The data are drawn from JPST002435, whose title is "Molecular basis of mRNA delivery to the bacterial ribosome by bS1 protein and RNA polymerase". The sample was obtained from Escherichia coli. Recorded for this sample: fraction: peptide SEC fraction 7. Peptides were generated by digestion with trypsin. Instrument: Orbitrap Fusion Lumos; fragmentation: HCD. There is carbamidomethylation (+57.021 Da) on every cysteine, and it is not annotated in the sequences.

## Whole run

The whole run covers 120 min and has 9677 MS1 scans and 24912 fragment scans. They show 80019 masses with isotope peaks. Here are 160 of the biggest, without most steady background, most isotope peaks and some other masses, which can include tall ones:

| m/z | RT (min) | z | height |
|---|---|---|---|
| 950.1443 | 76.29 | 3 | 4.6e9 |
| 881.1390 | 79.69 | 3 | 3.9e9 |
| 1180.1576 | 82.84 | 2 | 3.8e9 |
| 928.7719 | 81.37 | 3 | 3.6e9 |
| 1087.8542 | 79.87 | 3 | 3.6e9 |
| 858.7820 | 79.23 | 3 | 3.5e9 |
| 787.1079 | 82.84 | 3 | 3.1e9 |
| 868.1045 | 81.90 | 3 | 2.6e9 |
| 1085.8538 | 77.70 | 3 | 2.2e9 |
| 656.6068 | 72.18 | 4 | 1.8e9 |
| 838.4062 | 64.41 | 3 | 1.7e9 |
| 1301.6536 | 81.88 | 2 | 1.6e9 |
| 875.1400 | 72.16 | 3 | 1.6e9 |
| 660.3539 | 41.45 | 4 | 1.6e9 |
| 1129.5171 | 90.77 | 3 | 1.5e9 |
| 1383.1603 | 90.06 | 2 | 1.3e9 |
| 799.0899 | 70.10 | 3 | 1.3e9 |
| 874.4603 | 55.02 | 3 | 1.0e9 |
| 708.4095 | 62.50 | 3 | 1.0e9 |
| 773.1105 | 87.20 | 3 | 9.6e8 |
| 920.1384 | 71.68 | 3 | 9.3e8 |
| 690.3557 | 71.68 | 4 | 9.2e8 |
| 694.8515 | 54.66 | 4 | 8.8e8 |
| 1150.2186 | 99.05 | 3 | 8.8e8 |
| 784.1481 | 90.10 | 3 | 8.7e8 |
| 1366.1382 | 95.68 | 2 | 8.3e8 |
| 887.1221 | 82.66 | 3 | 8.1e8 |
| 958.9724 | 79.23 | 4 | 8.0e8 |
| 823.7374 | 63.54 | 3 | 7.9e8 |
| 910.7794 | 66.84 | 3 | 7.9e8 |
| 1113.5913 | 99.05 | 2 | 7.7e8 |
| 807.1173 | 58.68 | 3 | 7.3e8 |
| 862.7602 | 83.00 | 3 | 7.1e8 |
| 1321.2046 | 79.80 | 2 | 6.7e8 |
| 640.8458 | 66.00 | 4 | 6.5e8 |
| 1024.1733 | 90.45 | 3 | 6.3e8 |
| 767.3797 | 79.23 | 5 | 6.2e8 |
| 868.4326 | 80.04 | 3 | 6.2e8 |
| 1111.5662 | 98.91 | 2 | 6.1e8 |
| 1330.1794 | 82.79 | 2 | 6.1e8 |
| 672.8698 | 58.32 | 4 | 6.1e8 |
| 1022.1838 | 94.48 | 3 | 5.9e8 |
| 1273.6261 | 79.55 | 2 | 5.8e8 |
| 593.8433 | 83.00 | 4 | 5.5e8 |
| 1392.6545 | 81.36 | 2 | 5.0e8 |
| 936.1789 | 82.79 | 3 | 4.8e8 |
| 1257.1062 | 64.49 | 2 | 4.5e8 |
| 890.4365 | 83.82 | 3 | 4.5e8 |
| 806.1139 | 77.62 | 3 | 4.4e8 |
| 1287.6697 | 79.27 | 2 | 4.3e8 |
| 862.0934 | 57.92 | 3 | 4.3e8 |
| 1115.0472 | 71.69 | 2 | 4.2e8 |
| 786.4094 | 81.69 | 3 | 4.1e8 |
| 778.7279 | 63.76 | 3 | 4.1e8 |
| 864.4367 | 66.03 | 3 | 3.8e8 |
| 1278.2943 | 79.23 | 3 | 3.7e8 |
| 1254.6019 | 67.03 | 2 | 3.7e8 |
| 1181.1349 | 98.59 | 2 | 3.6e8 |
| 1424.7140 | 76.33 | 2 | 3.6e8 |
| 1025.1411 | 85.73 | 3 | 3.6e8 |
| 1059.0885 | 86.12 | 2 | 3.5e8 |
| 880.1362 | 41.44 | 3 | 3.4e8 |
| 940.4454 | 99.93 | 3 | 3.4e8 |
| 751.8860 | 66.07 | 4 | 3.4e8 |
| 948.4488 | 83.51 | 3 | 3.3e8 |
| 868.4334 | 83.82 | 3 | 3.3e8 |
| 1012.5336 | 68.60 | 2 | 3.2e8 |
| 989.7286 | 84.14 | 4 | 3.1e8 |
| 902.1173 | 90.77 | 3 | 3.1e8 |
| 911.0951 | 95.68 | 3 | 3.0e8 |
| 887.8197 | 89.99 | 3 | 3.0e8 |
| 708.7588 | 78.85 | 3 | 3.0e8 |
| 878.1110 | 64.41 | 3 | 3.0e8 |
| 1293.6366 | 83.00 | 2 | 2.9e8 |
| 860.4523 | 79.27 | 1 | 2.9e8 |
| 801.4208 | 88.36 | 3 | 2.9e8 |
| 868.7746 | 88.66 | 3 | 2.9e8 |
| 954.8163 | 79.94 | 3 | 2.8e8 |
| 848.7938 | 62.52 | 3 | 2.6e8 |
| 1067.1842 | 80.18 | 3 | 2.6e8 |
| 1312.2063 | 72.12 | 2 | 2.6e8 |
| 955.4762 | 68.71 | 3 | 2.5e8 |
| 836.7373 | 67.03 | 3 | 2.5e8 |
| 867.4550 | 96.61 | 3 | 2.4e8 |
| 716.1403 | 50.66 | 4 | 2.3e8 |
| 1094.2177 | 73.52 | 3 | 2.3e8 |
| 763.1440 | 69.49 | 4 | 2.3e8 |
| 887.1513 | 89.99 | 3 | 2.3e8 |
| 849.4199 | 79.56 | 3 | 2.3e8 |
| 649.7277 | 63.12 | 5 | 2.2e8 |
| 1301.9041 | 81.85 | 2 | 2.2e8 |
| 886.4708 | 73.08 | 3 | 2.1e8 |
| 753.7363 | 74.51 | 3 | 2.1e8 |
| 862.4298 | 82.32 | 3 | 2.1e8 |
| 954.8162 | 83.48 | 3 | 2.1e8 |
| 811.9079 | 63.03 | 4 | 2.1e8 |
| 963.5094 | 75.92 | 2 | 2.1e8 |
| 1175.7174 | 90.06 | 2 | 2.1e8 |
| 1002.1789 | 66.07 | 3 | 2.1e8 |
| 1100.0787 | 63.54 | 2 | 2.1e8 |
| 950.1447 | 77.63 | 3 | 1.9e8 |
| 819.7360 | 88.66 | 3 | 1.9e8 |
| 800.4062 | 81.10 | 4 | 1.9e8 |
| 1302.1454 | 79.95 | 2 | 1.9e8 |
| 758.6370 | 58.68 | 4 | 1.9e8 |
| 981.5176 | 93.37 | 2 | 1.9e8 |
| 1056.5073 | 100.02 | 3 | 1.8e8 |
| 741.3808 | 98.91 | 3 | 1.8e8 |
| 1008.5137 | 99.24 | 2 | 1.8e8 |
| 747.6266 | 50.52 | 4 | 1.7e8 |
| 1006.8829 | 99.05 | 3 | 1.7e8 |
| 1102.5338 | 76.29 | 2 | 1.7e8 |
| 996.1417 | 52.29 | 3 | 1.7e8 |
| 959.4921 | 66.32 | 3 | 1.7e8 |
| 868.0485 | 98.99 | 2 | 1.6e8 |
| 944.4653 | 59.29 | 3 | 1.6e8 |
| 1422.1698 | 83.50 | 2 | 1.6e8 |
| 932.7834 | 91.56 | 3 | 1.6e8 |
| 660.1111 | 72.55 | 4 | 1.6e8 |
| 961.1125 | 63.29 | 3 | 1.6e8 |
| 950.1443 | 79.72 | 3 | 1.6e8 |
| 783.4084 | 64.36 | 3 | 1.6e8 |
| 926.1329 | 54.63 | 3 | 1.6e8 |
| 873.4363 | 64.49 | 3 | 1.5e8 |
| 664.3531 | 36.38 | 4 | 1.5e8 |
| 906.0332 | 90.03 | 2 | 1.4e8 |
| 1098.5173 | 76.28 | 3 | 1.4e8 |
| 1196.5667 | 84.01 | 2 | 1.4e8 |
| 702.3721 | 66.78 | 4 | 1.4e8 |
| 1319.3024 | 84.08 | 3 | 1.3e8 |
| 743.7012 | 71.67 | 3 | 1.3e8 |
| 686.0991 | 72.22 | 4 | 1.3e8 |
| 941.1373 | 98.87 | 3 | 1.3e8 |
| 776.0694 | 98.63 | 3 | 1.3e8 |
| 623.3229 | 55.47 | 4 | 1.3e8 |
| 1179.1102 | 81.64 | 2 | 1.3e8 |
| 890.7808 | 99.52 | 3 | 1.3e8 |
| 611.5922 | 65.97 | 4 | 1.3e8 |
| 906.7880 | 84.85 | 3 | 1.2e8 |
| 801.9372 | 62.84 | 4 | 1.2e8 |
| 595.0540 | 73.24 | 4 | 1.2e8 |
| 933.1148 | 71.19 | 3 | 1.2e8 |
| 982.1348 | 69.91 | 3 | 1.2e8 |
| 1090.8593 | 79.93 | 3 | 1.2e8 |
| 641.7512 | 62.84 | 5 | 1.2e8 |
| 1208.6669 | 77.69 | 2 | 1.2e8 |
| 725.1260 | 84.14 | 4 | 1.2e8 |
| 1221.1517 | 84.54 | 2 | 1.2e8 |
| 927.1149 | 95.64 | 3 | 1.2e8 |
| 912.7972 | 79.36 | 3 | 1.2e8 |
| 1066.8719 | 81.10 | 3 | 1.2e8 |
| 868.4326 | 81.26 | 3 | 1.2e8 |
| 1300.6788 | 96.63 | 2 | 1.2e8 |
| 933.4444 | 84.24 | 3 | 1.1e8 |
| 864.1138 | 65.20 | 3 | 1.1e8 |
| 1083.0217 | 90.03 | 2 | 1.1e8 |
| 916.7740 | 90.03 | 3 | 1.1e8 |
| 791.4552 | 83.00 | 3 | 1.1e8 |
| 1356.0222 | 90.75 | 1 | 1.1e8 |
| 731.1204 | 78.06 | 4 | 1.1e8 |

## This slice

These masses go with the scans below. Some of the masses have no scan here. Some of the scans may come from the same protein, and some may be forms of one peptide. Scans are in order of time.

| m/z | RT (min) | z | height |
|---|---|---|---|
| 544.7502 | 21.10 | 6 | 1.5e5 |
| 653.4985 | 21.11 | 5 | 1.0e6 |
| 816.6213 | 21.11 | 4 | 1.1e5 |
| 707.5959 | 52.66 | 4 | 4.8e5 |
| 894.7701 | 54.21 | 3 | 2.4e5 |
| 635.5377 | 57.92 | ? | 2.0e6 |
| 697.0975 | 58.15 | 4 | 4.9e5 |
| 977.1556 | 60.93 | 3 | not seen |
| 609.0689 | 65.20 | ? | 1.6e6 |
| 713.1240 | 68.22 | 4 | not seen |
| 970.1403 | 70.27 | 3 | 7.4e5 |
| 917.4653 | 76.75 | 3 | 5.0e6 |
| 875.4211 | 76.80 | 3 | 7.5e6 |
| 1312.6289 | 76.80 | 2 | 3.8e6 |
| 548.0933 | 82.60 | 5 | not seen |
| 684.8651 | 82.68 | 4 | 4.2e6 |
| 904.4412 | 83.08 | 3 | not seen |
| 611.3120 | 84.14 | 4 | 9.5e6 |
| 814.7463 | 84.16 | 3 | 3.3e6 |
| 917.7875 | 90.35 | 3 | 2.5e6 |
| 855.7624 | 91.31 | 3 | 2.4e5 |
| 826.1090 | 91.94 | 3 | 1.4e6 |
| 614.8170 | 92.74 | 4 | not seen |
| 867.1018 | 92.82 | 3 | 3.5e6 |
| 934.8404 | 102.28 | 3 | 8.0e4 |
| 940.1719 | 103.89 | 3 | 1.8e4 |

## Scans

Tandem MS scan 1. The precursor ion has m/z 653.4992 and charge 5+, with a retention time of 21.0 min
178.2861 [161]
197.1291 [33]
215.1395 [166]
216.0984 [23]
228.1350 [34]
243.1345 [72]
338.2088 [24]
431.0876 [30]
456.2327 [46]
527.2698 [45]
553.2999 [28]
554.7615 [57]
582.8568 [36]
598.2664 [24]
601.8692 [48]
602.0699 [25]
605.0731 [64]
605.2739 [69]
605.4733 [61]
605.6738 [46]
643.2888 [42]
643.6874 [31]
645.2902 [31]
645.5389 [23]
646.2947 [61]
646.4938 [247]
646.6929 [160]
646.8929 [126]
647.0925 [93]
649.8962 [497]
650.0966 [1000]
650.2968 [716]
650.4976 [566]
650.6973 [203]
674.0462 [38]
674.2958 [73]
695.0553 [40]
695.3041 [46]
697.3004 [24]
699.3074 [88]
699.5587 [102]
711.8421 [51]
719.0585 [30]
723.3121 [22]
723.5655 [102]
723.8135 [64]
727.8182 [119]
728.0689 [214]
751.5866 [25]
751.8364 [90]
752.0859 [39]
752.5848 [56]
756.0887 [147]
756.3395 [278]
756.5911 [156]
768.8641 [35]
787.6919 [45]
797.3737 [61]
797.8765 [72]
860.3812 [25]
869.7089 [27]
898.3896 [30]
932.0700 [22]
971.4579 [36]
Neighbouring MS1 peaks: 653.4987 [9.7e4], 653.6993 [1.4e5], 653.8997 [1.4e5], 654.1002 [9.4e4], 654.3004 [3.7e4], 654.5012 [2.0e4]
Putative peptide: EILNTDSMHYHGSNAGNGGTVHSDEIASHGR (prob. 90%)
Protein: 1,4-alpha-glucan branching enzyme GlgB (glgB, P07762)
Interpreted peaks: {"215.14": "a2", "216.10": "GGT internal", "243.13": "b2", "338.21": "b3-H2O", "456.23": "y4", "527.27": "y5", "553.30": "b5-H2O", "554.76": "y10++", "605.07": "y29^5", "605.27": "y29^5 iso1", "605.47": "y29^5 iso2", "605.67": "y29^5 iso3", "649.90": "p-H2O^5", "650.10": "p-NH3^5", "650.30": "p-NH3^5 iso1", "650.50": "p-NH3^5 iso2", "650.70": "p-NH3^5 iso3", "711.84": "y14++", "756.34": "b7-NH3", "768.86": "y15++", "797.37": "y16++", "797.88": "y16++ iso1", "898.39": "y26+++", "932.07": "y27+++", "971.46": "y9"}

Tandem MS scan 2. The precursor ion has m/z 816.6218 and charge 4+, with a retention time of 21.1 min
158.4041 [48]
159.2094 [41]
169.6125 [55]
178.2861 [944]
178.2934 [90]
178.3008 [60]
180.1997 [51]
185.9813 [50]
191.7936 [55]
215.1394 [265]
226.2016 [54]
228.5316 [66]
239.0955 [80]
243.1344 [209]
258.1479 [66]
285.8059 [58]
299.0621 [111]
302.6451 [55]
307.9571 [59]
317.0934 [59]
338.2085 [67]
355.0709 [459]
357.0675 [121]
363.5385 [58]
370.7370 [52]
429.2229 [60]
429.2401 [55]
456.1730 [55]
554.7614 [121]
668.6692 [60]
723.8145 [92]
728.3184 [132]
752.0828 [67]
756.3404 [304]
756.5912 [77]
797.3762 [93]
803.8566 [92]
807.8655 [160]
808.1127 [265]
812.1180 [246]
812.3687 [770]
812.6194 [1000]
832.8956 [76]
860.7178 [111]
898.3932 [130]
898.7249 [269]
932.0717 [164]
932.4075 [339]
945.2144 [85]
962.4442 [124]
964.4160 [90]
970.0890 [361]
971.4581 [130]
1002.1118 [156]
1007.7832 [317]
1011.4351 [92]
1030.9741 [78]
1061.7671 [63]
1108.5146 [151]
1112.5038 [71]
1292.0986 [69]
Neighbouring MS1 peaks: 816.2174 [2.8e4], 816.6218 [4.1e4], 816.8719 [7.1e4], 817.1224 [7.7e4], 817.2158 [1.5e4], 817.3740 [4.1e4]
Same neutral mass as scan 1, in a different charge state and at about the same time. Shared peaks include scan 1's b2, y9, y10++, y16++, y26+++ and y27+++.
Putative peptide: EILNTDSMHYHGSNAGNGGTVHSDEIASHGR (prob. 90%)
Protein: 1,4-alpha-glucan branching enzyme GlgB (glgB, P07762)
Interpreted peaks: {"215.14": "a2", "243.13": "b2", "258.15": "GTV internal", "338.21": "b3-H2O", "554.76": "y10++", "756.34": "b7-NH3", "797.38": "y16++", "812.12": "p-H2O++++", "812.37": "p-NH3++++", "812.62": "p-NH3++++ iso1", "832.90": "y17++", "898.39": "y26+++", "898.72": "y26+++ iso1", "932.07": "y27+++", "932.41": "y27+++ iso1", "970.09": "y28+++", "971.46": "y9", "1007.78": "y29+++", "1108.51": "y10"}

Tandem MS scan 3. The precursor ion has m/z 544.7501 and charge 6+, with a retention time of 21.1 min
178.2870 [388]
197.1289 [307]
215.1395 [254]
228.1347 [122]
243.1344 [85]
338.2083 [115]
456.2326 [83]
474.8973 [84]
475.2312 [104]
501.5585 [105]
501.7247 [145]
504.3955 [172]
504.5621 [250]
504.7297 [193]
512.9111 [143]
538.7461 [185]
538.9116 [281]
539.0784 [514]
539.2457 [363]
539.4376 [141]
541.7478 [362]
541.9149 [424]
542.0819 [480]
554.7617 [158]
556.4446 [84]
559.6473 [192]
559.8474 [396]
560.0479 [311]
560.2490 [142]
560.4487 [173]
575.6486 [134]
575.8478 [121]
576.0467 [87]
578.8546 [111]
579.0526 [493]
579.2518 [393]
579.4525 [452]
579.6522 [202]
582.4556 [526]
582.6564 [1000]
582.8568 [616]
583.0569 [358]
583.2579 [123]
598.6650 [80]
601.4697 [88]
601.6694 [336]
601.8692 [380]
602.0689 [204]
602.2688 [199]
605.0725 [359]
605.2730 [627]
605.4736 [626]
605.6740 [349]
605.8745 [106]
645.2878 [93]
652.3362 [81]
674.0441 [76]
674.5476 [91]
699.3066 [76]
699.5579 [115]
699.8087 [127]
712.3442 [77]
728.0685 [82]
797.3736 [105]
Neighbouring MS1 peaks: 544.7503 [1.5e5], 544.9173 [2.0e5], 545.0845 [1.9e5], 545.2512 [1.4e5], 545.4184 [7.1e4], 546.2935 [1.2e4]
Same neutral mass as scan 2, at another charge and at about the same time. Shared peaks include scan 2's b2, y10++ and y16++.
Putative peptide: EILNTDSMHYHGSNAGNGGTVHSDEIASHGR (prob. 60%); anything else (prob. 40%)
Protein: 1,4-alpha-glucan branching enzyme GlgB (glgB, P07762), if the peptide is right
Interpreted peaks: {"215.14": "a2", "243.13": "b2", "338.21": "b3-H2O", "456.23": "y4", "474.90": "y14+++", "475.23": "y14+++ iso1", "504.40": "y29^6", "504.56": "y29^6 iso1", "504.73": "y29^6 iso2", "512.91": "y15+++", "541.75": "p-H2O^6", "541.91": "p-NH3^6", "542.08": "p-NH3^6 iso1", "554.76": "y10++", "699.81": "b12++", "797.37": "y16++"}

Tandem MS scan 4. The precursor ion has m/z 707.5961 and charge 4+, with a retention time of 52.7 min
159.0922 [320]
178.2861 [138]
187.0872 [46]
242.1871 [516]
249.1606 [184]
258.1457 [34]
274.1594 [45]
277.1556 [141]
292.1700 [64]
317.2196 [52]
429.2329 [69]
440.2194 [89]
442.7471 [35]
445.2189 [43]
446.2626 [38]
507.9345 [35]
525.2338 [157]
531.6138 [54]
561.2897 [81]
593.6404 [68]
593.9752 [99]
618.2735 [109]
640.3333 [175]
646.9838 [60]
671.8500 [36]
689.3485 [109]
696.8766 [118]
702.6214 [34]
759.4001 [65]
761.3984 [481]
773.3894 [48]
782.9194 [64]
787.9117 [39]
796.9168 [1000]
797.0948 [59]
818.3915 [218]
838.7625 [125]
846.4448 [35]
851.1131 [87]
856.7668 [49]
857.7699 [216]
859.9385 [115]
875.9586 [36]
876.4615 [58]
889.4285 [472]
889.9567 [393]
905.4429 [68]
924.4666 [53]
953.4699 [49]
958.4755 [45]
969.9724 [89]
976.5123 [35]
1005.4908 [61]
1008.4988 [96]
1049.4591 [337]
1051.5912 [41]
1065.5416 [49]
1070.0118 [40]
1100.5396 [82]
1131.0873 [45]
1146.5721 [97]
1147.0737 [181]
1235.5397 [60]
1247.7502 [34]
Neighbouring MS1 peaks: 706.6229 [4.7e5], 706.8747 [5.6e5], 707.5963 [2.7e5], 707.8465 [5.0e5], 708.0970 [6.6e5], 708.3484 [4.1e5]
Putative peptide: NRVPEIRPAMDLEAWCAEQDEGLK (prob. 90%)
Protein: Ribosomal RNA small subunit methyltransferase E (rsmE, P0AGL7)
Interpreted peaks: {"159.09": "immonium W", "242.19": "y2-H2O", "317.22": "y3", "429.23": "y4-NH3", "445.22": "y8++", "446.26": "y4", "507.93": "b13+++", "525.23": "y9++", "531.61": "b14+++", "561.29": "y5", "593.64": "b15+++", "593.98": "b15+++ iso1", "618.27": "y10++", "640.33": "b11++", "646.98": "b16+++", "689.35": "y6", "696.88": "b12++", "761.40": "b13++", "787.91": "b14-H2O++", "796.92": "b14++", "818.39": "y7", "889.43": "y8", "889.96": "b15++", "969.97": "b16++", "1005.49": "b17++", "1049.46": "y9", "1070.01": "b18++", "1235.54": "y10"}

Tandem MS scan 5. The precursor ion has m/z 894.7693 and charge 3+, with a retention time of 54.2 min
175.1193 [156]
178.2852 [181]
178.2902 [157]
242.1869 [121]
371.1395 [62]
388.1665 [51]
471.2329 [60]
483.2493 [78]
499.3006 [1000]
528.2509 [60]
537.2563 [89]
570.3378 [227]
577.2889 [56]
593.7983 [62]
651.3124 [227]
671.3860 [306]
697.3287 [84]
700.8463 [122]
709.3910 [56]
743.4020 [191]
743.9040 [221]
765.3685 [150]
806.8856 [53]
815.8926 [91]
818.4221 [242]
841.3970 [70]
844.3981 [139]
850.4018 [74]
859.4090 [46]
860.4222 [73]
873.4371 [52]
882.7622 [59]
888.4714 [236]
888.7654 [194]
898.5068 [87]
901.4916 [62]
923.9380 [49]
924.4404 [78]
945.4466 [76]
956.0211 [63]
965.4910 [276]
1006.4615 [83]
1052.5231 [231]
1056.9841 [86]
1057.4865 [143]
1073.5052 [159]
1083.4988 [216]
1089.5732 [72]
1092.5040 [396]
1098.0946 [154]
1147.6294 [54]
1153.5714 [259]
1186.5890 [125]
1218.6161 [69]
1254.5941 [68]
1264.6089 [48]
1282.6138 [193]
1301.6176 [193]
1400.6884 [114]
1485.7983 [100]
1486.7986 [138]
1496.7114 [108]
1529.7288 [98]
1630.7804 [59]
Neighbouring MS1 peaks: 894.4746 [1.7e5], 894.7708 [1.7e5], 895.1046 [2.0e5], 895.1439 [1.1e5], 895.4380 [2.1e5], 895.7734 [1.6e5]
Putative peptide: ADRQPEFTQIDVETSFM(ox)TAPQVR (prob. 99%)
Protein: Aspartate--tRNA ligase (aspS, P21889)
Interpreted peaks: {"175.12": "y1", "471.23": "b4", "483.25": "y8++", "499.30": "y4", "528.25": "b9-H2O++", "537.26": "b9++", "570.34": "y5", "577.29": "y10++", "593.80": "b10++", "651.31": "b11++", "671.39": "y6", "697.33": "b6", "700.85": "b12++", "765.37": "b13++", "806.89": "b14-H2O++", "815.89": "b14++", "818.42": "y7", "844.40": "b7", "850.40": "b15-H2O++", "859.41": "b15++", "860.42": "y15-H2O++", "873.44": "p-CH4SO+++", "888.77": "p-H2O+++", "901.49": "y8-CH4SO", "923.94": "b16-H2O++", "924.44": "b16-H2O++ iso1", "945.45": "b8", "965.49": "y8", "1006.46": "b17++", "1052.52": "y9", "1056.98": "b18++", "1057.49": "b18++ iso1", "1073.51": "b9", "1083.50": "b19-H2O++", "1089.57": "y10-CH4SO", "1092.50": "b19++", "1153.57": "y10", "1186.59": "b10", "1218.62": "y11-CH4SO", "1254.59": "b22++", "1264.61": "y11-H2O", "1282.61": "y11", "1301.62": "b11", "1400.69": "b12", "1496.71": "y13", "1529.73": "b13", "1630.78": "b14"}

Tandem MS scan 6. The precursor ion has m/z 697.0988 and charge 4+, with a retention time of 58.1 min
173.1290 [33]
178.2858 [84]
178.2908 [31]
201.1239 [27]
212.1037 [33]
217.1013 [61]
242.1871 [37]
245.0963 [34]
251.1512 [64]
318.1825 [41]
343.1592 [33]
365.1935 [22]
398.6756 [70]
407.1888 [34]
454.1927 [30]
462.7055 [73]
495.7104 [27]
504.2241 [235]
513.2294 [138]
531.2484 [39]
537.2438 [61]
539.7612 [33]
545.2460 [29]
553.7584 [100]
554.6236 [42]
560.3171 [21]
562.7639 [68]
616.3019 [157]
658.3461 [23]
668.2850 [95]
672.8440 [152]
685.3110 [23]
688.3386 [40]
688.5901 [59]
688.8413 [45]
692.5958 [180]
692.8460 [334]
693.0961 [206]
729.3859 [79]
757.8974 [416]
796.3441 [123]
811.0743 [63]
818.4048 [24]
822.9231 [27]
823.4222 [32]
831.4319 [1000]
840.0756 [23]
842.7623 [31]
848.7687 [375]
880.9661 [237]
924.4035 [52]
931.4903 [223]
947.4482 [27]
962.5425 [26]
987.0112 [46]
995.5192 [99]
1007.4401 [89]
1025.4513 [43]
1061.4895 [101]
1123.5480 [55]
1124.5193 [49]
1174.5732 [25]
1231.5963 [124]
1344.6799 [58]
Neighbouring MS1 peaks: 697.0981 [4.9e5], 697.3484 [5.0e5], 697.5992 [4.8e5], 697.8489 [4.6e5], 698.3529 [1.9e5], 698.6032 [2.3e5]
Putative peptide: IHNGDMQQTVFGILGINEEEQREK (prob. 99%)
Protein: Aspartate--tRNA ligase (aspS, P21889)
Interpreted peaks: {"173.13": "TV-CO internal", "201.12": "TV internal", "251.15": "b2", "318.18": "FGI internal", "365.19": "b3", "398.68": "b7++", "454.19": "b8-NH3++", "462.71": "b8++", "504.22": "b9-H2O++", "513.23": "b9++", "531.25": "y8++", "537.24": "b5", "553.76": "b10-H2O++", "554.62": "y14+++", "560.32": "y4", "562.76": "b10++", "616.30": "y10++", "668.29": "b6", "672.84": "y11++", "692.60": "p-H2O++++", "692.85": "p-NH3++++", "693.10": "p-NH3++++ iso1", "729.39": "y12++", "757.90": "y13++", "796.34": "b7", "818.40": "y6", "822.92": "y14-NH3++", "823.42": "y14-NH3++ iso1", "831.43": "y14++", "880.97": "y15++", "924.40": "b8", "931.49": "y16++", "947.45": "y7", "987.01": "y17-NH3++", "995.52": "y17++", "1007.44": "b9-H2O", "1025.45": "b9", "1061.49": "y8", "1124.52": "b10", "1174.57": "y9", "1231.60": "y10", "1344.68": "y11"}

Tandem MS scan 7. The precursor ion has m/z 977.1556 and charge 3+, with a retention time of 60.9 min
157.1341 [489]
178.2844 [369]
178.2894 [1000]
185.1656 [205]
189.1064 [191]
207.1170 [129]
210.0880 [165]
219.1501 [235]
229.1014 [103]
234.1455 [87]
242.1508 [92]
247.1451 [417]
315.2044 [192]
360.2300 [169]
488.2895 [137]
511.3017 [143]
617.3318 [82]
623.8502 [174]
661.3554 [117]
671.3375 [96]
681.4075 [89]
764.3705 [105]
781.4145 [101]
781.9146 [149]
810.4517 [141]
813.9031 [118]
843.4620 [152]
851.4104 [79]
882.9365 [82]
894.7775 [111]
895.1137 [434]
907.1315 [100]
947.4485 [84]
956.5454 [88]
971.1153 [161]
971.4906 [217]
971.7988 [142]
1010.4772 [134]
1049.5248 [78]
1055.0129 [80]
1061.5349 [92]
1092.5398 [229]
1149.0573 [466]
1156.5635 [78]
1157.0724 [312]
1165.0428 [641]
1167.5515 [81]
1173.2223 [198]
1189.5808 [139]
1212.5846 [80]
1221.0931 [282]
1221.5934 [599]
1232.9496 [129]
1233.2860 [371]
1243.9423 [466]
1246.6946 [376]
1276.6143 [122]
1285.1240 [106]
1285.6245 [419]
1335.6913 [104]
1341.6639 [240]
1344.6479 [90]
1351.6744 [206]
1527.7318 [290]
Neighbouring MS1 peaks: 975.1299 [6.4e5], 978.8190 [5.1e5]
Putative peptide: VFLQEQSDIEIVGECSNAVEGIGAVHK isolated at M+1 (prob. 99%)
Protein: Transcriptional regulatory protein BtsR (btsR, P0DUE6)
Interpreted peaks: {"219.15": "a2", "242.15": "IGA internal", "247.15": "b2", "360.23": "b3", "488.29": "b4", "511.30": "y5", "617.33": "b5", "671.34": "y13++", "681.41": "y7", "764.37": "y15++", "810.45": "y8", "813.90": "y16++", "894.78": "y25+++", "895.11": "y25+++ iso1", "947.45": "b8", "1092.54": "y21++", "1156.56": "y22++", "1157.07": "y22++ iso1", "1189.58": "b10", "1212.58": "y23-NH3++", "1221.09": "y23++", "1221.59": "y23++ iso1", "1276.61": "y24-NH3++", "1285.12": "y24++", "1285.62": "y24++ iso1", "1341.66": "y13", "1527.73": "y15"}

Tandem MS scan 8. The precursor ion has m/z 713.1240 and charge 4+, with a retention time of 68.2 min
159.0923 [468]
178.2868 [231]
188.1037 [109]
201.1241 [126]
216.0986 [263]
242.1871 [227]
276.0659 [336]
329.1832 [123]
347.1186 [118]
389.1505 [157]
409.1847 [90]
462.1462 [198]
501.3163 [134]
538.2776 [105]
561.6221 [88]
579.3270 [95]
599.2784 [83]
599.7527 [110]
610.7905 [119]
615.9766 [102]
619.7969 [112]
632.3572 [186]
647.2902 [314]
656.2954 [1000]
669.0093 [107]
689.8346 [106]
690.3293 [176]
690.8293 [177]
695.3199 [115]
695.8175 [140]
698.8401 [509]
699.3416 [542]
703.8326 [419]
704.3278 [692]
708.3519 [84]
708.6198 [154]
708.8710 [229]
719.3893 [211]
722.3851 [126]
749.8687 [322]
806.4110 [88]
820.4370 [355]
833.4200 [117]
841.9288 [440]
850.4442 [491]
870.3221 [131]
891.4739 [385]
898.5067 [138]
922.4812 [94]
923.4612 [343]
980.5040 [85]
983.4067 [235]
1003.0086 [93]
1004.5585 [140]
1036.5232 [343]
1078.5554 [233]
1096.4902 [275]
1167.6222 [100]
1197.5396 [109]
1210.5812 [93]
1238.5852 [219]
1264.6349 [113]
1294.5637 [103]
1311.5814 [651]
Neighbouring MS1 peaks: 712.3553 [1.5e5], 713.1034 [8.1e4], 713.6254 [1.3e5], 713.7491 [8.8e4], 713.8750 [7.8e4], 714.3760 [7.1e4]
Putative peptide: RKNESQLALDGGDNLAYIATSMVNLR (prob. 90%)
Protein: Peptide chain release factor 3 (prfC, P0A7I6)
Interpreted peaks: {"329.18": "SQL internal", "501.32": "y4", "561.62": "b16+++", "615.98": "b17+++", "632.36": "y5", "708.62": "p-H2O++++", "708.87": "p-NH3++++", "719.39": "y6", "749.87": "b14++", "806.41": "b15++", "820.44": "y7", "833.42": "b16-NH3++", "841.93": "b16++", "891.47": "y8", "923.46": "b17++", "1004.56": "y9", "1167.62": "y10"}

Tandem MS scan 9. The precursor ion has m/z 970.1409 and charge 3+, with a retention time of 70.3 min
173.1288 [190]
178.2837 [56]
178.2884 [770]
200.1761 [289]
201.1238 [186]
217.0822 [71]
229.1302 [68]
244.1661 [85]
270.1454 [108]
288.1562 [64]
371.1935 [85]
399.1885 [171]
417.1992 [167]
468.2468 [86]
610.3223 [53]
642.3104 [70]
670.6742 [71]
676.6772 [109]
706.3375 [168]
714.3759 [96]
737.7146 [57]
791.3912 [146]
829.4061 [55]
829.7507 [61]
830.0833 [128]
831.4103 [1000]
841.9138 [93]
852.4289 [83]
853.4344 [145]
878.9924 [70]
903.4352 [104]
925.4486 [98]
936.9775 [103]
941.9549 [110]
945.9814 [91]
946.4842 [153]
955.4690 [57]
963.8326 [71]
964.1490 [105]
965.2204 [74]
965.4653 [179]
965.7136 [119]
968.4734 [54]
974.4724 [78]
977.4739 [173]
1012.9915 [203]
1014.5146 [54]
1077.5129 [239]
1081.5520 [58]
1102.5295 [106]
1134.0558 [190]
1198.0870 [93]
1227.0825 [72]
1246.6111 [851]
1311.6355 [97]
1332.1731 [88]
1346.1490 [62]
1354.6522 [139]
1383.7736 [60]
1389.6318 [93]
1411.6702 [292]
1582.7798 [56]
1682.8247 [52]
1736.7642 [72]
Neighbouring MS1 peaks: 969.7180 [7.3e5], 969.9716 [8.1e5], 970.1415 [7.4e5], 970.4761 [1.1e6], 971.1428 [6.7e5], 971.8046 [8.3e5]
Putative peptide: SLSEPGALEAAAETGLPVCLMHMQGNPK (prob. 90%)
Protein: Dihydropteroate synthase (folP, P0AC13)
Interpreted peaks: {"173.13": "a2", "201.12": "b2", "217.08": "SE internal", "244.17": "y2", "270.15": "b3-H2O", "288.16": "b3", "371.19": "GALE internal", "399.19": "b4-H2O", "417.20": "b4", "468.25": "PGALE internal", "642.31": "b7", "706.34": "y12++", "791.39": "y14++", "841.91": "y15++", "903.44": "y26+++", "941.95": "y17++", "955.47": "b10", "968.47": "y18-H2O++", "977.47": "y18++", "1012.99": "y19++", "1077.51": "y20++", "1134.06": "y21++", "1198.09": "y23++", "1246.61": "y24++", "1354.65": "y26++", "1411.67": "y12", "1682.82": "y15"}

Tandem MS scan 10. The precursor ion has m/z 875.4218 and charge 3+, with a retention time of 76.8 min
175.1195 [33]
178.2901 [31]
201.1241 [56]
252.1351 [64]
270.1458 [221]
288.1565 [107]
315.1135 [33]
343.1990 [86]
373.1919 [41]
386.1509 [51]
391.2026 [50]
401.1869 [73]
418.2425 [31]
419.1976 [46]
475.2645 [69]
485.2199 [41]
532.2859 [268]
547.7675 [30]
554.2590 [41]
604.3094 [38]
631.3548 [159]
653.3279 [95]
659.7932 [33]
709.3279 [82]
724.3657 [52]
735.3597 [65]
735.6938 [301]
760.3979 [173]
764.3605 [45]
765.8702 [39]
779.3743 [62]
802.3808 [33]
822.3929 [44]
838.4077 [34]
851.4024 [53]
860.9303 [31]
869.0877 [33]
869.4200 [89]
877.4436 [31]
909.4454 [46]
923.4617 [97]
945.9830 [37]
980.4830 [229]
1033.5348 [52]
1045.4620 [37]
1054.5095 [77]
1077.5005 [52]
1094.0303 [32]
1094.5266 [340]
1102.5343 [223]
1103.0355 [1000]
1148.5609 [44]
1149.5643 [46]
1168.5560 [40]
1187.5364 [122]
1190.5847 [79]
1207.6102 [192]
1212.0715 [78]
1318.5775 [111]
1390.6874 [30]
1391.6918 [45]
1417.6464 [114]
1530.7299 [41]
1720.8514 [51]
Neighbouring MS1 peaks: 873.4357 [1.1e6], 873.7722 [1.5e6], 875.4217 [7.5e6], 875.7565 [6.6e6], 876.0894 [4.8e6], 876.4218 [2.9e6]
Putative peptide: AAPENAVANAYDMVINGYEVGGGSVR (prob. 99%)
Protein: Aspartate--tRNA ligase (aspS, P21889)
Interpreted peaks: {"175.12": "y1", "418.24": "y4", "475.26": "y5", "532.29": "y6", "547.77": "y11++", "554.26": "b6", "604.31": "y12++", "631.35": "y7", "653.33": "b7", "724.37": "b8", "760.40": "y8", "838.41": "b9", "869.42": "p-H2O+++", "909.45": "b10", "923.46": "y9", "980.48": "y10", "1077.50": "y11-NH3", "1094.53": "y11", "1187.54": "b12", "1190.58": "y12-NH3", "1207.61": "y12", "1318.58": "b13", "1417.65": "b14", "1530.73": "b15"}

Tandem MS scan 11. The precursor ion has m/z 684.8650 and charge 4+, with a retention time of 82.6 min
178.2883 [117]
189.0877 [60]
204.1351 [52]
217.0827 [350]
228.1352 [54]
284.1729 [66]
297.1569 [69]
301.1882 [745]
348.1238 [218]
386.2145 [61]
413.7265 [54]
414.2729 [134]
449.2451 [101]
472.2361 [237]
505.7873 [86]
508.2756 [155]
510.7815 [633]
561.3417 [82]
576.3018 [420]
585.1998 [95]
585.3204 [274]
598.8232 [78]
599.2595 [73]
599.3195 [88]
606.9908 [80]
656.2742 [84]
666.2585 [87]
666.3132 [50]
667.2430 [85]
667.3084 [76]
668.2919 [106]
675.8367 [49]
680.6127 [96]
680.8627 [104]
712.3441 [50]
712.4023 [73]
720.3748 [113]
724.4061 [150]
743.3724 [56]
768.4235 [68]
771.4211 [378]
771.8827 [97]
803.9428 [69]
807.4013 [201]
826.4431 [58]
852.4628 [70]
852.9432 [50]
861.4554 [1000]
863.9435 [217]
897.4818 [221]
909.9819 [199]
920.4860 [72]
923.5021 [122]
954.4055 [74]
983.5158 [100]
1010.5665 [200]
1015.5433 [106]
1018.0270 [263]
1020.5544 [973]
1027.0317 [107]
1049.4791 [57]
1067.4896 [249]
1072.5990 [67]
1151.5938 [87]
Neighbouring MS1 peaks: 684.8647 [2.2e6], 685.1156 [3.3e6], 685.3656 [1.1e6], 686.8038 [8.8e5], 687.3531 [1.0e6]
Putative peptide: IDRDVINALIAGHFADPFSVLGMHK (prob. 99%)
Protein: 1,4-alpha-glucan branching enzyme GlgB (glgB, P07762)
Interpreted peaks: {"228.14": "IN internal", "284.17": "y2", "386.21": "y7++", "413.73": "b7++", "449.25": "b8++", "472.24": "y4", "505.79": "b9++", "508.28": "y9++", "576.30": "y16+++", "585.32": "y5", "599.32": "b5", "606.99": "b17+++", "680.61": "p-NH3++++", "680.86": "p-NH3++++ iso1", "712.40": "b6", "743.37": "y13++", "768.42": "b14++", "771.42": "y7", "771.88": "y14++", "803.94": "b15++", "807.40": "y15++", "826.44": "b7", "852.94": "b16-NH3++", "861.46": "b16++", "863.94": "y16++", "897.48": "b8", "909.98": "b17++", "920.49": "y17++", "983.52": "b18++", "1010.57": "b9", "1015.54": "y9", "1018.03": "b19-H2O++", "1027.03": "b19++"}

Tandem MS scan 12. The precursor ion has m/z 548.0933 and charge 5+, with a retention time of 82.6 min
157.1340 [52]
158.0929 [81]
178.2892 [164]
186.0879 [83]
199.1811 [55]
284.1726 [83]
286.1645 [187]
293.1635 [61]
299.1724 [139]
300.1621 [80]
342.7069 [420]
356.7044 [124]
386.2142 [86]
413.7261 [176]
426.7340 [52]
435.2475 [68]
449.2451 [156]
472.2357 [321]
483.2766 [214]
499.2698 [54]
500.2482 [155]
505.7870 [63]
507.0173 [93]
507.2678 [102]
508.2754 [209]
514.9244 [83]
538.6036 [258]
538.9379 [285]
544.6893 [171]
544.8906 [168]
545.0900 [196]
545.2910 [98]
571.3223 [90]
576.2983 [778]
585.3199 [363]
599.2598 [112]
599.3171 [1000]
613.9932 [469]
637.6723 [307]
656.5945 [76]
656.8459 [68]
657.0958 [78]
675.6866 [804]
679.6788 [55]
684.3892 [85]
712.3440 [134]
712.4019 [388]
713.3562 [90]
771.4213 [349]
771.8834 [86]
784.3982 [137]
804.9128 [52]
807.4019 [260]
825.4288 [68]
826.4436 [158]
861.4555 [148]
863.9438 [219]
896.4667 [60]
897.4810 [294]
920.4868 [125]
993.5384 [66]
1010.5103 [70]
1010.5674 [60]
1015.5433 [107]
Same neutral mass as scan 11, at another charge and at about the same time. The peaks in common include scan 11's y7++, y9, y9++, y14++, y15++, y16++, y16+++ and y17++.
Putative peptide: IDRDVINALIAGHFADPFSVLGMHK (prob. 99%)
Protein: 1,4-alpha-glucan branching enzyme GlgB (glgB, P07762)
Interpreted peaks: {"158.09": "NA-CO internal", "186.09": "NA internal", "284.17": "y2", "293.16": "y5++", "299.17": "INA internal", "300.16": "b5++", "356.70": "b6++", "386.21": "y7++", "413.73": "b7++", "449.25": "b8++", "472.24": "y4", "499.27": "y9-H2O++", "500.25": "b4", "505.79": "b9++", "508.28": "y9++", "514.92": "y14+++", "538.60": "y15+++", "538.94": "y15+++ iso1", "544.69": "p-NH3^5", "544.89": "p-NH3^5 iso1", "545.09": "p-NH3^5 iso2", "545.29": "p-NH3^5 iso3", "571.32": "a5", "576.30": "y16+++", "585.32": "y5", "599.32": "b5", "613.99": "y17+++", "637.67": "y18+++", "675.69": "y19+++", "684.39": "y6", "712.40": "b6", "771.42": "y7", "771.88": "y14++", "807.40": "y15++", "826.44": "b7", "861.46": "b16++", "863.94": "y16++", "897.48": "b8", "920.49": "y17++", "993.54": "b9-NH3", "1010.57": "b9", "1015.54": "y9"}

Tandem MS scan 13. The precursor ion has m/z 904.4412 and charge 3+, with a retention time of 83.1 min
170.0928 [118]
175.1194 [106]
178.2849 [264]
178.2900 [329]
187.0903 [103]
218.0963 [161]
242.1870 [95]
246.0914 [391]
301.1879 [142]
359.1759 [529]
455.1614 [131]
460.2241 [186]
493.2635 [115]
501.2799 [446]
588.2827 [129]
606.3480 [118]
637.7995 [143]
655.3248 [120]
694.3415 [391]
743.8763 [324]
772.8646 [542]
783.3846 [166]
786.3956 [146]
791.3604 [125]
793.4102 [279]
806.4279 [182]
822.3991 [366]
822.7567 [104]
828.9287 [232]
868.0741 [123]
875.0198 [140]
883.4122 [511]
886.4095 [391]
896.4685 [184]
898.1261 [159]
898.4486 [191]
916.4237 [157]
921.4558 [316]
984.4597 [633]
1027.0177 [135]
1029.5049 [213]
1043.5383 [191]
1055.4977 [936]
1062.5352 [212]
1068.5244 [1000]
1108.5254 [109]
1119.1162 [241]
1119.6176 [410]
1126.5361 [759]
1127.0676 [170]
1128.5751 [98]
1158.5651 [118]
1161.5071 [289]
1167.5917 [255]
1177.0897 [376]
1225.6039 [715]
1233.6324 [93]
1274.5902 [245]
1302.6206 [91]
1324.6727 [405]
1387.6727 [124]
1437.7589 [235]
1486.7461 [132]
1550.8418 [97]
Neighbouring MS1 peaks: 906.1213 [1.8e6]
Putative peptide: MGPGQALQLFDGSNQVFDAEITSASK (prob. 90%)
Protein: Ribosomal RNA small subunit methyltransferase E (rsmE, P0AGL7)
Interpreted peaks: {"493.26": "y5", "606.35": "y6", "655.32": "b7", "783.38": "b8", "806.43": "y8", "896.47": "b9", "921.46": "y9", "1043.54": "b10", "1068.52": "y10", "1158.57": "b11", "1167.59": "y11", "1302.62": "b13"}

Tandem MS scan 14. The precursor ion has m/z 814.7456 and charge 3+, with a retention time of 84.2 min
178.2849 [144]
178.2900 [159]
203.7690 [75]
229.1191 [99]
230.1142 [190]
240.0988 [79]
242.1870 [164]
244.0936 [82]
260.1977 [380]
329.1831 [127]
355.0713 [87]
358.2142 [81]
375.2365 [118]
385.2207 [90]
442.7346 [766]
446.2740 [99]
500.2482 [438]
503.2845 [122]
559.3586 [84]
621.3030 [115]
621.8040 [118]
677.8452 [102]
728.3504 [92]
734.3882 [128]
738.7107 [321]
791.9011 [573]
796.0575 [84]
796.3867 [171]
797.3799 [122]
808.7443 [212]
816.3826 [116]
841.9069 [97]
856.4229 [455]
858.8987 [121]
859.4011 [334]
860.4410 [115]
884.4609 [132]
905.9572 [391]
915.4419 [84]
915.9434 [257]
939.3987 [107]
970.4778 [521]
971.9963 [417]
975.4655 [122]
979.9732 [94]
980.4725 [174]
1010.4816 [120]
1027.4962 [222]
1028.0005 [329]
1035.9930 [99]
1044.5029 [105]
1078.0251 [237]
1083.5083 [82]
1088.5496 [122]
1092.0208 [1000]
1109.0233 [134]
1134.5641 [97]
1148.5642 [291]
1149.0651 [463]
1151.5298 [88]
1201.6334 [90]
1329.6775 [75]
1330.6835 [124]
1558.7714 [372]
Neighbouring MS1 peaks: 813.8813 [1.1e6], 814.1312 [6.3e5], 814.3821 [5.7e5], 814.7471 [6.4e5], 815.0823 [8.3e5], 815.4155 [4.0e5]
Putative peptide: LDRDIRDPMELLDEVENELK (prob. 99%)
Protein: Peptide chain release factor 3 (prfC, P0A7I6)
Interpreted peaks: {"229.12": "b2", "242.19": "y2-H2O", "244.09": "EN internal", "260.20": "y2", "385.22": "b3", "442.73": "b7++", "500.25": "b4", "503.28": "y4", "621.30": "b10++", "621.80": "b10++ iso1", "677.85": "b11++", "734.39": "b12++", "738.71": "y18+++", "791.90": "b13++", "808.74": "p-H2O+++", "856.42": "b14++", "860.44": "y7", "884.46": "b7", "905.96": "b15++", "970.48": "b16++", "972.00": "y16++", "975.47": "y8", "1027.50": "b17++", "1028.00": "b17++ iso1", "1083.51": "b18-NH3++", "1088.55": "y9", "1092.02": "b18++", "1148.56": "b19++", "1149.07": "b19++ iso1", "1201.63": "y10", "1330.68": "y11", "1558.77": "y13"}

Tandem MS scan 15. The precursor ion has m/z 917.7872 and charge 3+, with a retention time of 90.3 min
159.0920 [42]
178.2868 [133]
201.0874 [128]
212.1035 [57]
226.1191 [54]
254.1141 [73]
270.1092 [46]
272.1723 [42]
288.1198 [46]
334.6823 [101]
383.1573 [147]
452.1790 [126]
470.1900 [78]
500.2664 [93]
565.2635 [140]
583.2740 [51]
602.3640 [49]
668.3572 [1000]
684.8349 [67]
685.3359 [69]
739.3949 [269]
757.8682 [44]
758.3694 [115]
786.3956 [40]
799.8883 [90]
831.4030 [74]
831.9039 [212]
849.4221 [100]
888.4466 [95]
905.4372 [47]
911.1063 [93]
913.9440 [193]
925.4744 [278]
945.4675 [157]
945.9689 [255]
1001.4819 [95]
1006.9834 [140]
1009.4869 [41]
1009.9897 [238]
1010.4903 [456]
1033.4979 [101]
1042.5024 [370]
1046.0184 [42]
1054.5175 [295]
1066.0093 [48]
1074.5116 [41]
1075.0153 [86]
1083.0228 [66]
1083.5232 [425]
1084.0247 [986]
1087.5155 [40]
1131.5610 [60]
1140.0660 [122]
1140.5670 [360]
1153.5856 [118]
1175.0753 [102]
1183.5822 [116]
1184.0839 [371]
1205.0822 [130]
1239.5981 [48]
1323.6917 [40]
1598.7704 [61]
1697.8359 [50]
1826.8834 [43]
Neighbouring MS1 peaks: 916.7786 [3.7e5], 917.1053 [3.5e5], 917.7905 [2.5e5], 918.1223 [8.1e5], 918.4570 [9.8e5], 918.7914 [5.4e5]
Putative peptide: GTALGNFGVDHMLDGLVEWAPAPMPR (prob. 90%)
Protein: Peptide chain release factor 3 (prfC, P0A7I6)
Interpreted peaks: {"159.09": "immonium W", "212.10": "b3-H2O", "272.17": "y2", "334.68": "y6++", "500.27": "y4", "668.36": "y6", "739.39": "y7", "799.89": "b16++", "849.42": "b17++", "905.44": "b18-NH3++", "913.94": "b18++", "925.47": "y8", "1006.98": "b19++", "1033.50": "b20-H2O++", "1042.50": "b20++", "1046.02": "y19++", "1054.52": "y9", "1153.59": "y10", "1175.08": "b23++", "1205.08": "y22++", "1323.69": "y12", "1598.77": "b16", "1697.84": "b17", "1826.88": "b18"}

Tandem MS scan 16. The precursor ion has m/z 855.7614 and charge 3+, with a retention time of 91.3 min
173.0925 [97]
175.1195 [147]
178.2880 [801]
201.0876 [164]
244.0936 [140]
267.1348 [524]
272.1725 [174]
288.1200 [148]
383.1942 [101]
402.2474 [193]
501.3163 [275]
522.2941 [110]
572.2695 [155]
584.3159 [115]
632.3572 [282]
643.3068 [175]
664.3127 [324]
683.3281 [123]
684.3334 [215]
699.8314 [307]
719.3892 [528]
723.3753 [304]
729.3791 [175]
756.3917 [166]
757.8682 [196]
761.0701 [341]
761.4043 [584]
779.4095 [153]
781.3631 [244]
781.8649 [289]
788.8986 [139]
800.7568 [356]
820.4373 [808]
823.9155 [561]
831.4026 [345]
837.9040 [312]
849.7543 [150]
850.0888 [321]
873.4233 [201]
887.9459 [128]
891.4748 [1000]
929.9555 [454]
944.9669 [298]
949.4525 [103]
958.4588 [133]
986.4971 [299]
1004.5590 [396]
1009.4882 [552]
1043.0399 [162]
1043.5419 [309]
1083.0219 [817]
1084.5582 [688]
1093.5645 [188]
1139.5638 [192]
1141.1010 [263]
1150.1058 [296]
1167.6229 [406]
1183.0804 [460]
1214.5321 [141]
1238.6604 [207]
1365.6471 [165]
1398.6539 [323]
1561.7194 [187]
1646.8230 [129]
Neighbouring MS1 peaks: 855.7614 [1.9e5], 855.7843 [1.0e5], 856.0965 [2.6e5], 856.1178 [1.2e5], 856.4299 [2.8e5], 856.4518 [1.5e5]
Relative to scan 8, the neutral mass is about 284.20 Da lighter. Recurring here: that scan's y4, y5, y6, y7, y8, y9 and y10.
Putative peptide: NESQLALDGGDNLAYIATSMVNLR (prob. 99%)
Protein: Peptide chain release factor 3 (prfC, P0A7I6)
Interpreted peaks: {"175.12": "y1", "244.09": "b2", "402.25": "y3", "501.32": "y4", "572.27": "b5", "584.32": "y10++", "632.36": "y5", "643.31": "b6", "719.39": "y6", "756.39": "b7", "820.44": "y7", "849.75": "p-H2O+++", "850.09": "p-NH3+++", "891.47": "y8", "1004.56": "y9", "1167.62": "y10", "1214.53": "b12", "1238.66": "y11", "1398.65": "b14", "1561.72": "b15"}

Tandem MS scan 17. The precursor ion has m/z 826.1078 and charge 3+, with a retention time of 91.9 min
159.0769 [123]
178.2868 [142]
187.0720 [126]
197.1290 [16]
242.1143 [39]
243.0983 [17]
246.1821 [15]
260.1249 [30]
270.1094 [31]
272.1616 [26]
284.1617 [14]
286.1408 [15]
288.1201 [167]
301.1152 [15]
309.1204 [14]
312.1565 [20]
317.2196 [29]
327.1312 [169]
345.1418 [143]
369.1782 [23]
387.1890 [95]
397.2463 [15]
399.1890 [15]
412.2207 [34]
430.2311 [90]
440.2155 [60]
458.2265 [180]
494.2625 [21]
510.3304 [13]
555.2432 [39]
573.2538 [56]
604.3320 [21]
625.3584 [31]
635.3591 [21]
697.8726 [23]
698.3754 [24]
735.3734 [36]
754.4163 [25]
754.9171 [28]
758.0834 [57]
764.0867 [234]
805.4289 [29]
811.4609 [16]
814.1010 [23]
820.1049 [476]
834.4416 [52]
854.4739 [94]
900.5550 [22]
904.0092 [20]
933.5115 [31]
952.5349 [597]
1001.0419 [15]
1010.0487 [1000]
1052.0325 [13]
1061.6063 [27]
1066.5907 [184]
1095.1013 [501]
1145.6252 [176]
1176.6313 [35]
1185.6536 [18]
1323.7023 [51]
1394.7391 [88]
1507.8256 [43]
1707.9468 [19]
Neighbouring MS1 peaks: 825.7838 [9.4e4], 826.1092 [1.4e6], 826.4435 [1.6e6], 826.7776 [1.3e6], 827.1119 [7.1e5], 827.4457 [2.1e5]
Putative peptide: DATGIDPVSLIAFDKVVMTADAVK (prob. 99%)
Protein: Large ribosomal subunit protein uL4 (rplD, P60725)
Interpreted peaks: {"159.08": "a2", "187.07": "b2", "197.13": "PV internal", "246.18": "y2", "260.12": "a3", "270.11": "b3-H2O", "272.16": "TGI internal", "284.16": "PVS internal", "286.14": "GID internal", "288.12": "b3", "312.16": "DPV internal", "317.22": "y3", "327.13": "b4-H2O", "345.14": "b4", "387.19": "TGID internal", "397.25": "PVSL internal", "399.19": "DPVS internal", "430.23": "a5", "440.22": "b5-H2O", "458.23": "b5", "510.33": "PVSLI internal", "555.24": "b6-H2O", "573.25": "b6", "604.33": "y6", "697.87": "y13++", "698.38": "y13++ iso1", "735.37": "y7", "754.42": "y14++", "754.92": "y14++ iso1", "764.09": "y22+++", "820.10": "p-H2O+++", "834.44": "y8", "854.47": "y16++", "904.01": "y17++", "933.51": "y9", "952.53": "y18++", "1001.04": "y19-H2O++", "1010.05": "y19++", "1061.61": "y10", "1066.59": "y20++", "1095.10": "y21++", "1145.63": "y22++", "1176.63": "y11", "1323.70": "y12", "1394.74": "y13", "1507.83": "y14", "1707.95": "y16"}

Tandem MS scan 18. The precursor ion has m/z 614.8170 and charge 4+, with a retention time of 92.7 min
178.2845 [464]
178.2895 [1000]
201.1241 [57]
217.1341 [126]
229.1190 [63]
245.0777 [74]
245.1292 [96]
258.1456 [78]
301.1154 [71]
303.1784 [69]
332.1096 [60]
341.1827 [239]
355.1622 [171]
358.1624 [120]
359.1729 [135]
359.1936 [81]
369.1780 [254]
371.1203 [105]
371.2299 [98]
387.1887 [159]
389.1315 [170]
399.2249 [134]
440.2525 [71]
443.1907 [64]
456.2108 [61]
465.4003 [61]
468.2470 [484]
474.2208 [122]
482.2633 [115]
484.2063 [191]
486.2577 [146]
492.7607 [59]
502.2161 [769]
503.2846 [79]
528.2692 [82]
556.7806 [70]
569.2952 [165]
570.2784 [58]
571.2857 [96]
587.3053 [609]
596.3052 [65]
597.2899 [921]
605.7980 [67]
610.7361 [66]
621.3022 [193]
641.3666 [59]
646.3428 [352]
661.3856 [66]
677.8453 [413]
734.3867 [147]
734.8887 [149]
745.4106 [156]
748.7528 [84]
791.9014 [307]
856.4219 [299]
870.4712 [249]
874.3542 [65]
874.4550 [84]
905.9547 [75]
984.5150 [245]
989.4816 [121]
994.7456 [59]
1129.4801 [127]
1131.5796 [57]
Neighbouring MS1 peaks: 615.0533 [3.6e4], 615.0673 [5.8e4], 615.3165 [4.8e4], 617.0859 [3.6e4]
Putative peptide: LDRDIRDPMELLDEVE(me)NELK (prob. 40%); anything else (prob. 60%)
Protein: Peptide chain release factor 3 (prfC, P0A7I6), if the peptide is right
Interpreted peaks: {"201.12": "a2", "229.12": "b2", "358.16": "LDE internal", "371.23": "y3-H2O", "486.26": "y4-NH3", "503.28": "y4", "528.27": "b13+++", "556.78": "b9++", "571.29": "b14+++", "596.31": "b5-NH3", "621.30": "b10++", "646.34": "y5", "677.85": "b11++", "734.39": "b12++", "734.89": "b12++ iso1", "745.41": "y6", "791.90": "b13++", "856.42": "b14++", "874.46": "y7", "905.95": "b15++", "989.48": "y8"}

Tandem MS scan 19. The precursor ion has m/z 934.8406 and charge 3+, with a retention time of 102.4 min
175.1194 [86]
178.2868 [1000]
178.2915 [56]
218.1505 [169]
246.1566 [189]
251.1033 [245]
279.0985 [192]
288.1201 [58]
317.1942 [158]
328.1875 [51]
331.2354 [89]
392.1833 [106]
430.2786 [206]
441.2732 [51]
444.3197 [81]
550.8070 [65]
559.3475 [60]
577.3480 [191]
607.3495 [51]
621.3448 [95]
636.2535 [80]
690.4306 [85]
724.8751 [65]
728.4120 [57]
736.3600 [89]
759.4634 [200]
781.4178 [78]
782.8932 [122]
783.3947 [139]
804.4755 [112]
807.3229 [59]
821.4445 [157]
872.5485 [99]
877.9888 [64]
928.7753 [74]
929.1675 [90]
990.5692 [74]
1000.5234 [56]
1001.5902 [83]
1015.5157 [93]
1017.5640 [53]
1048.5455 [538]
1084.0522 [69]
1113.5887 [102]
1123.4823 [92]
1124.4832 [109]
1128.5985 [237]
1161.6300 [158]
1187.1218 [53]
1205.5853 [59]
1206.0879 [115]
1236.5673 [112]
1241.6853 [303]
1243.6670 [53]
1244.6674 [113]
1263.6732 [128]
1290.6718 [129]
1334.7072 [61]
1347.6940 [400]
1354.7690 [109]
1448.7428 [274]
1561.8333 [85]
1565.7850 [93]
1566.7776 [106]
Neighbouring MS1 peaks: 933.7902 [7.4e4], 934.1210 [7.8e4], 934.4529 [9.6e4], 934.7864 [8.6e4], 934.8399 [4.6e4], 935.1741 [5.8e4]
Putative peptide: LKDMALEDVLIITGELDENLFLAAR (prob. 99%)
Protein: Large ribosomal subunit protein uL4 (rplD, P60725)
Interpreted peaks: {"175.12": "y1", "246.16": "y2", "288.12": "TGE internal", "317.19": "y3", "328.19": "DVL internal", "430.28": "y4", "441.27": "DVLI internal", "577.35": "y5", "621.34": "b11++", "690.43": "y6", "724.88": "y13++", "728.41": "b13++", "781.42": "y14++", "804.48": "y7", "821.44": "b15++", "877.99": "b16++", "929.17": "p-NH3+++", "1015.52": "b9", "1048.55": "y9", "1113.59": "b20++", "1128.60": "b10", "1161.63": "y10", "1187.12": "b21++", "1241.69": "b11", "1243.67": "b22++", "1290.67": "y11", "1347.69": "y12", "1354.77": "b12", "1448.74": "y13", "1561.83": "y14"}

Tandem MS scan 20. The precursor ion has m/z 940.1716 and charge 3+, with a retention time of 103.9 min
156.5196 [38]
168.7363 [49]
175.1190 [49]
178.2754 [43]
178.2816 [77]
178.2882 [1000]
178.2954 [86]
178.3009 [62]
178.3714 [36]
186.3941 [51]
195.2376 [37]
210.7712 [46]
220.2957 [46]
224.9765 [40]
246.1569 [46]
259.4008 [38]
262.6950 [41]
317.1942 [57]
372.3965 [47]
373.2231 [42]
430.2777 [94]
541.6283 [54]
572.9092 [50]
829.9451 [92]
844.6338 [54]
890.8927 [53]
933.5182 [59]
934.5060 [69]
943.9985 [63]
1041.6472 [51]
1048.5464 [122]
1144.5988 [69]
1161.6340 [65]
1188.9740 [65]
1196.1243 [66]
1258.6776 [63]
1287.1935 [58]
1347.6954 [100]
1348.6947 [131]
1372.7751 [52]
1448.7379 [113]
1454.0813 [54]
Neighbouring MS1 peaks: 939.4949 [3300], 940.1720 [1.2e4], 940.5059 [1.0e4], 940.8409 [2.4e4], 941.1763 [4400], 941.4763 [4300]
Compared with scan 19, this peptide measures about 15.99 Da heavier. Recurring here: scan 19's y1, y2, y3, y4, y9, y10, y12 and y13. Shifted by that mass: that scan's b10 to 1144.60.
Putative peptide: LKDM(ox)ALEDVLIITGELDENLFLAAR (prob. 90%)
Protein: Large ribosomal subunit protein uL4 (rplD, P60725)
Interpreted peaks: {"175.12": "y1", "246.16": "y2", "317.19": "y3", "430.28": "y4", "933.52": "y8", "934.51": "p-NH3+++", "1048.55": "y9", "1144.60": "b10", "1161.63": "y10", "1287.19": "b23++", "1347.70": "y12", "1348.69": "y12 iso1", "1448.74": "y13"}

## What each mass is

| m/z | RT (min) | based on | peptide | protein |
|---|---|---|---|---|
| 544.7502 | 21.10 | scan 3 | EILNTDSMHYHGSNAGNGGTVHSDEIASHGR (uncertain) | glgB, if the peptide is right |
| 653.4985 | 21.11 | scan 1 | EILNTDSMHYHGSNAGNGGTVHSDEIASHGR | glgB |
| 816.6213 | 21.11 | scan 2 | EILNTDSMHYHGSNAGNGGTVHSDEIASHGR | glgB |
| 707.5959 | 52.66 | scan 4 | NRVPEIRPAMDLEAWCAEQDEGLK | rsmE |
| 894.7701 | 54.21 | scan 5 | ADRQPEFTQIDVETSFM(ox)TAPQVR | aspS |
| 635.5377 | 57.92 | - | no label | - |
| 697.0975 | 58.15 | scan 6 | IHNGDMQQTVFGILGINEEEQREK | aspS |
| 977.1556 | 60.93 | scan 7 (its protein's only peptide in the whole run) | VFLQEQSDIEIVGECSNAVEGIGAVHK isolated at M+1 | btsR (rests on one peptide) |
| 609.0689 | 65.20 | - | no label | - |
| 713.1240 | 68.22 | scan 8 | RKNESQLALDGGDNLAYIATSMVNLR | prfC |
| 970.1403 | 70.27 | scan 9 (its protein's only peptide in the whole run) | SLSEPGALEAAAETGLPVCLMHMQGNPK | folP (rests on one peptide) |
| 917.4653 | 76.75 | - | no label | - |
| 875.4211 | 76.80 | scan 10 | AAPENAVANAYDMVINGYEVGGGSVR | aspS |
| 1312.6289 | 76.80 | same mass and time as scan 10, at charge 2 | AAPENAVANAYDMVINGYEVGGGSVR | aspS |
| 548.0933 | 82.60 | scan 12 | IDRDVINALIAGHFADPFSVLGMHK | glgB |
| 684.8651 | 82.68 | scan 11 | IDRDVINALIAGHFADPFSVLGMHK | glgB |
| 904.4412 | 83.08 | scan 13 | MGPGQALQLFDGSNQVFDAEITSASK | rsmE |
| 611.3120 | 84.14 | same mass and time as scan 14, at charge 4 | LDRDIRDPMELLDEVENELK | prfC |
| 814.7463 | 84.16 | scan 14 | LDRDIRDPMELLDEVENELK | prfC |
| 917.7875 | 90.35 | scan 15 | GTALGNFGVDHMLDGLVEWAPAPMPR | prfC |
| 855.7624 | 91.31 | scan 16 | NESQLALDGGDNLAYIATSMVNLR | prfC |
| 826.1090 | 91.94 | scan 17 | DATGIDPVSLIAFDKVVMTADAVK | rplD |
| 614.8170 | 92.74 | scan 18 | LDRDIRDPMELLDEVE(me)NELK (only a guess) | prfC, if the peptide is right |
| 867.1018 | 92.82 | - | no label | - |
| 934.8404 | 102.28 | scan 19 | LKDMALEDVLIITGELDENLFLAAR | rplD |
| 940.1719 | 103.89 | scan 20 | LKDM(ox)ALEDVLIITGELDENLFLAAR | rplD |

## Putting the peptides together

- Scans 1, 2, 11 and 12: 2 peptides of 1,4-alpha-glucan branching enzyme GlgB (glgB, P07762). These scans cover residues 5-29 and 677-707 of its 728 residues. Scan 3 may belong here too.
- Scans 4 and 13: 2 peptides of Ribosomal RNA small subunit methyltransferase E (rsmE, P0AGL7). These scans cover residues 34-59 and 145-168 of its 243 residues.
- Scans 5, 6 and 10: 3 peptides of Aspartate--tRNA ligase (aspS, P21889). These scans cover residues 223-245 and 464-513 of its 590 residues.
- Scans 8, 14, 15 and 16: 4 peptides of Peptide chain release factor 3 (prfC, P0A7I6). These scans cover residues 144-163, 257-282 and 487-512 of its 529 residues. Scan 18 may belong here too.
- Scans 17, 19 and 20: 2 peptides of Large ribosomal subunit protein uL4 (rplD, P60725). These scans cover residues 138-162 and 171-194 of its 201 residues.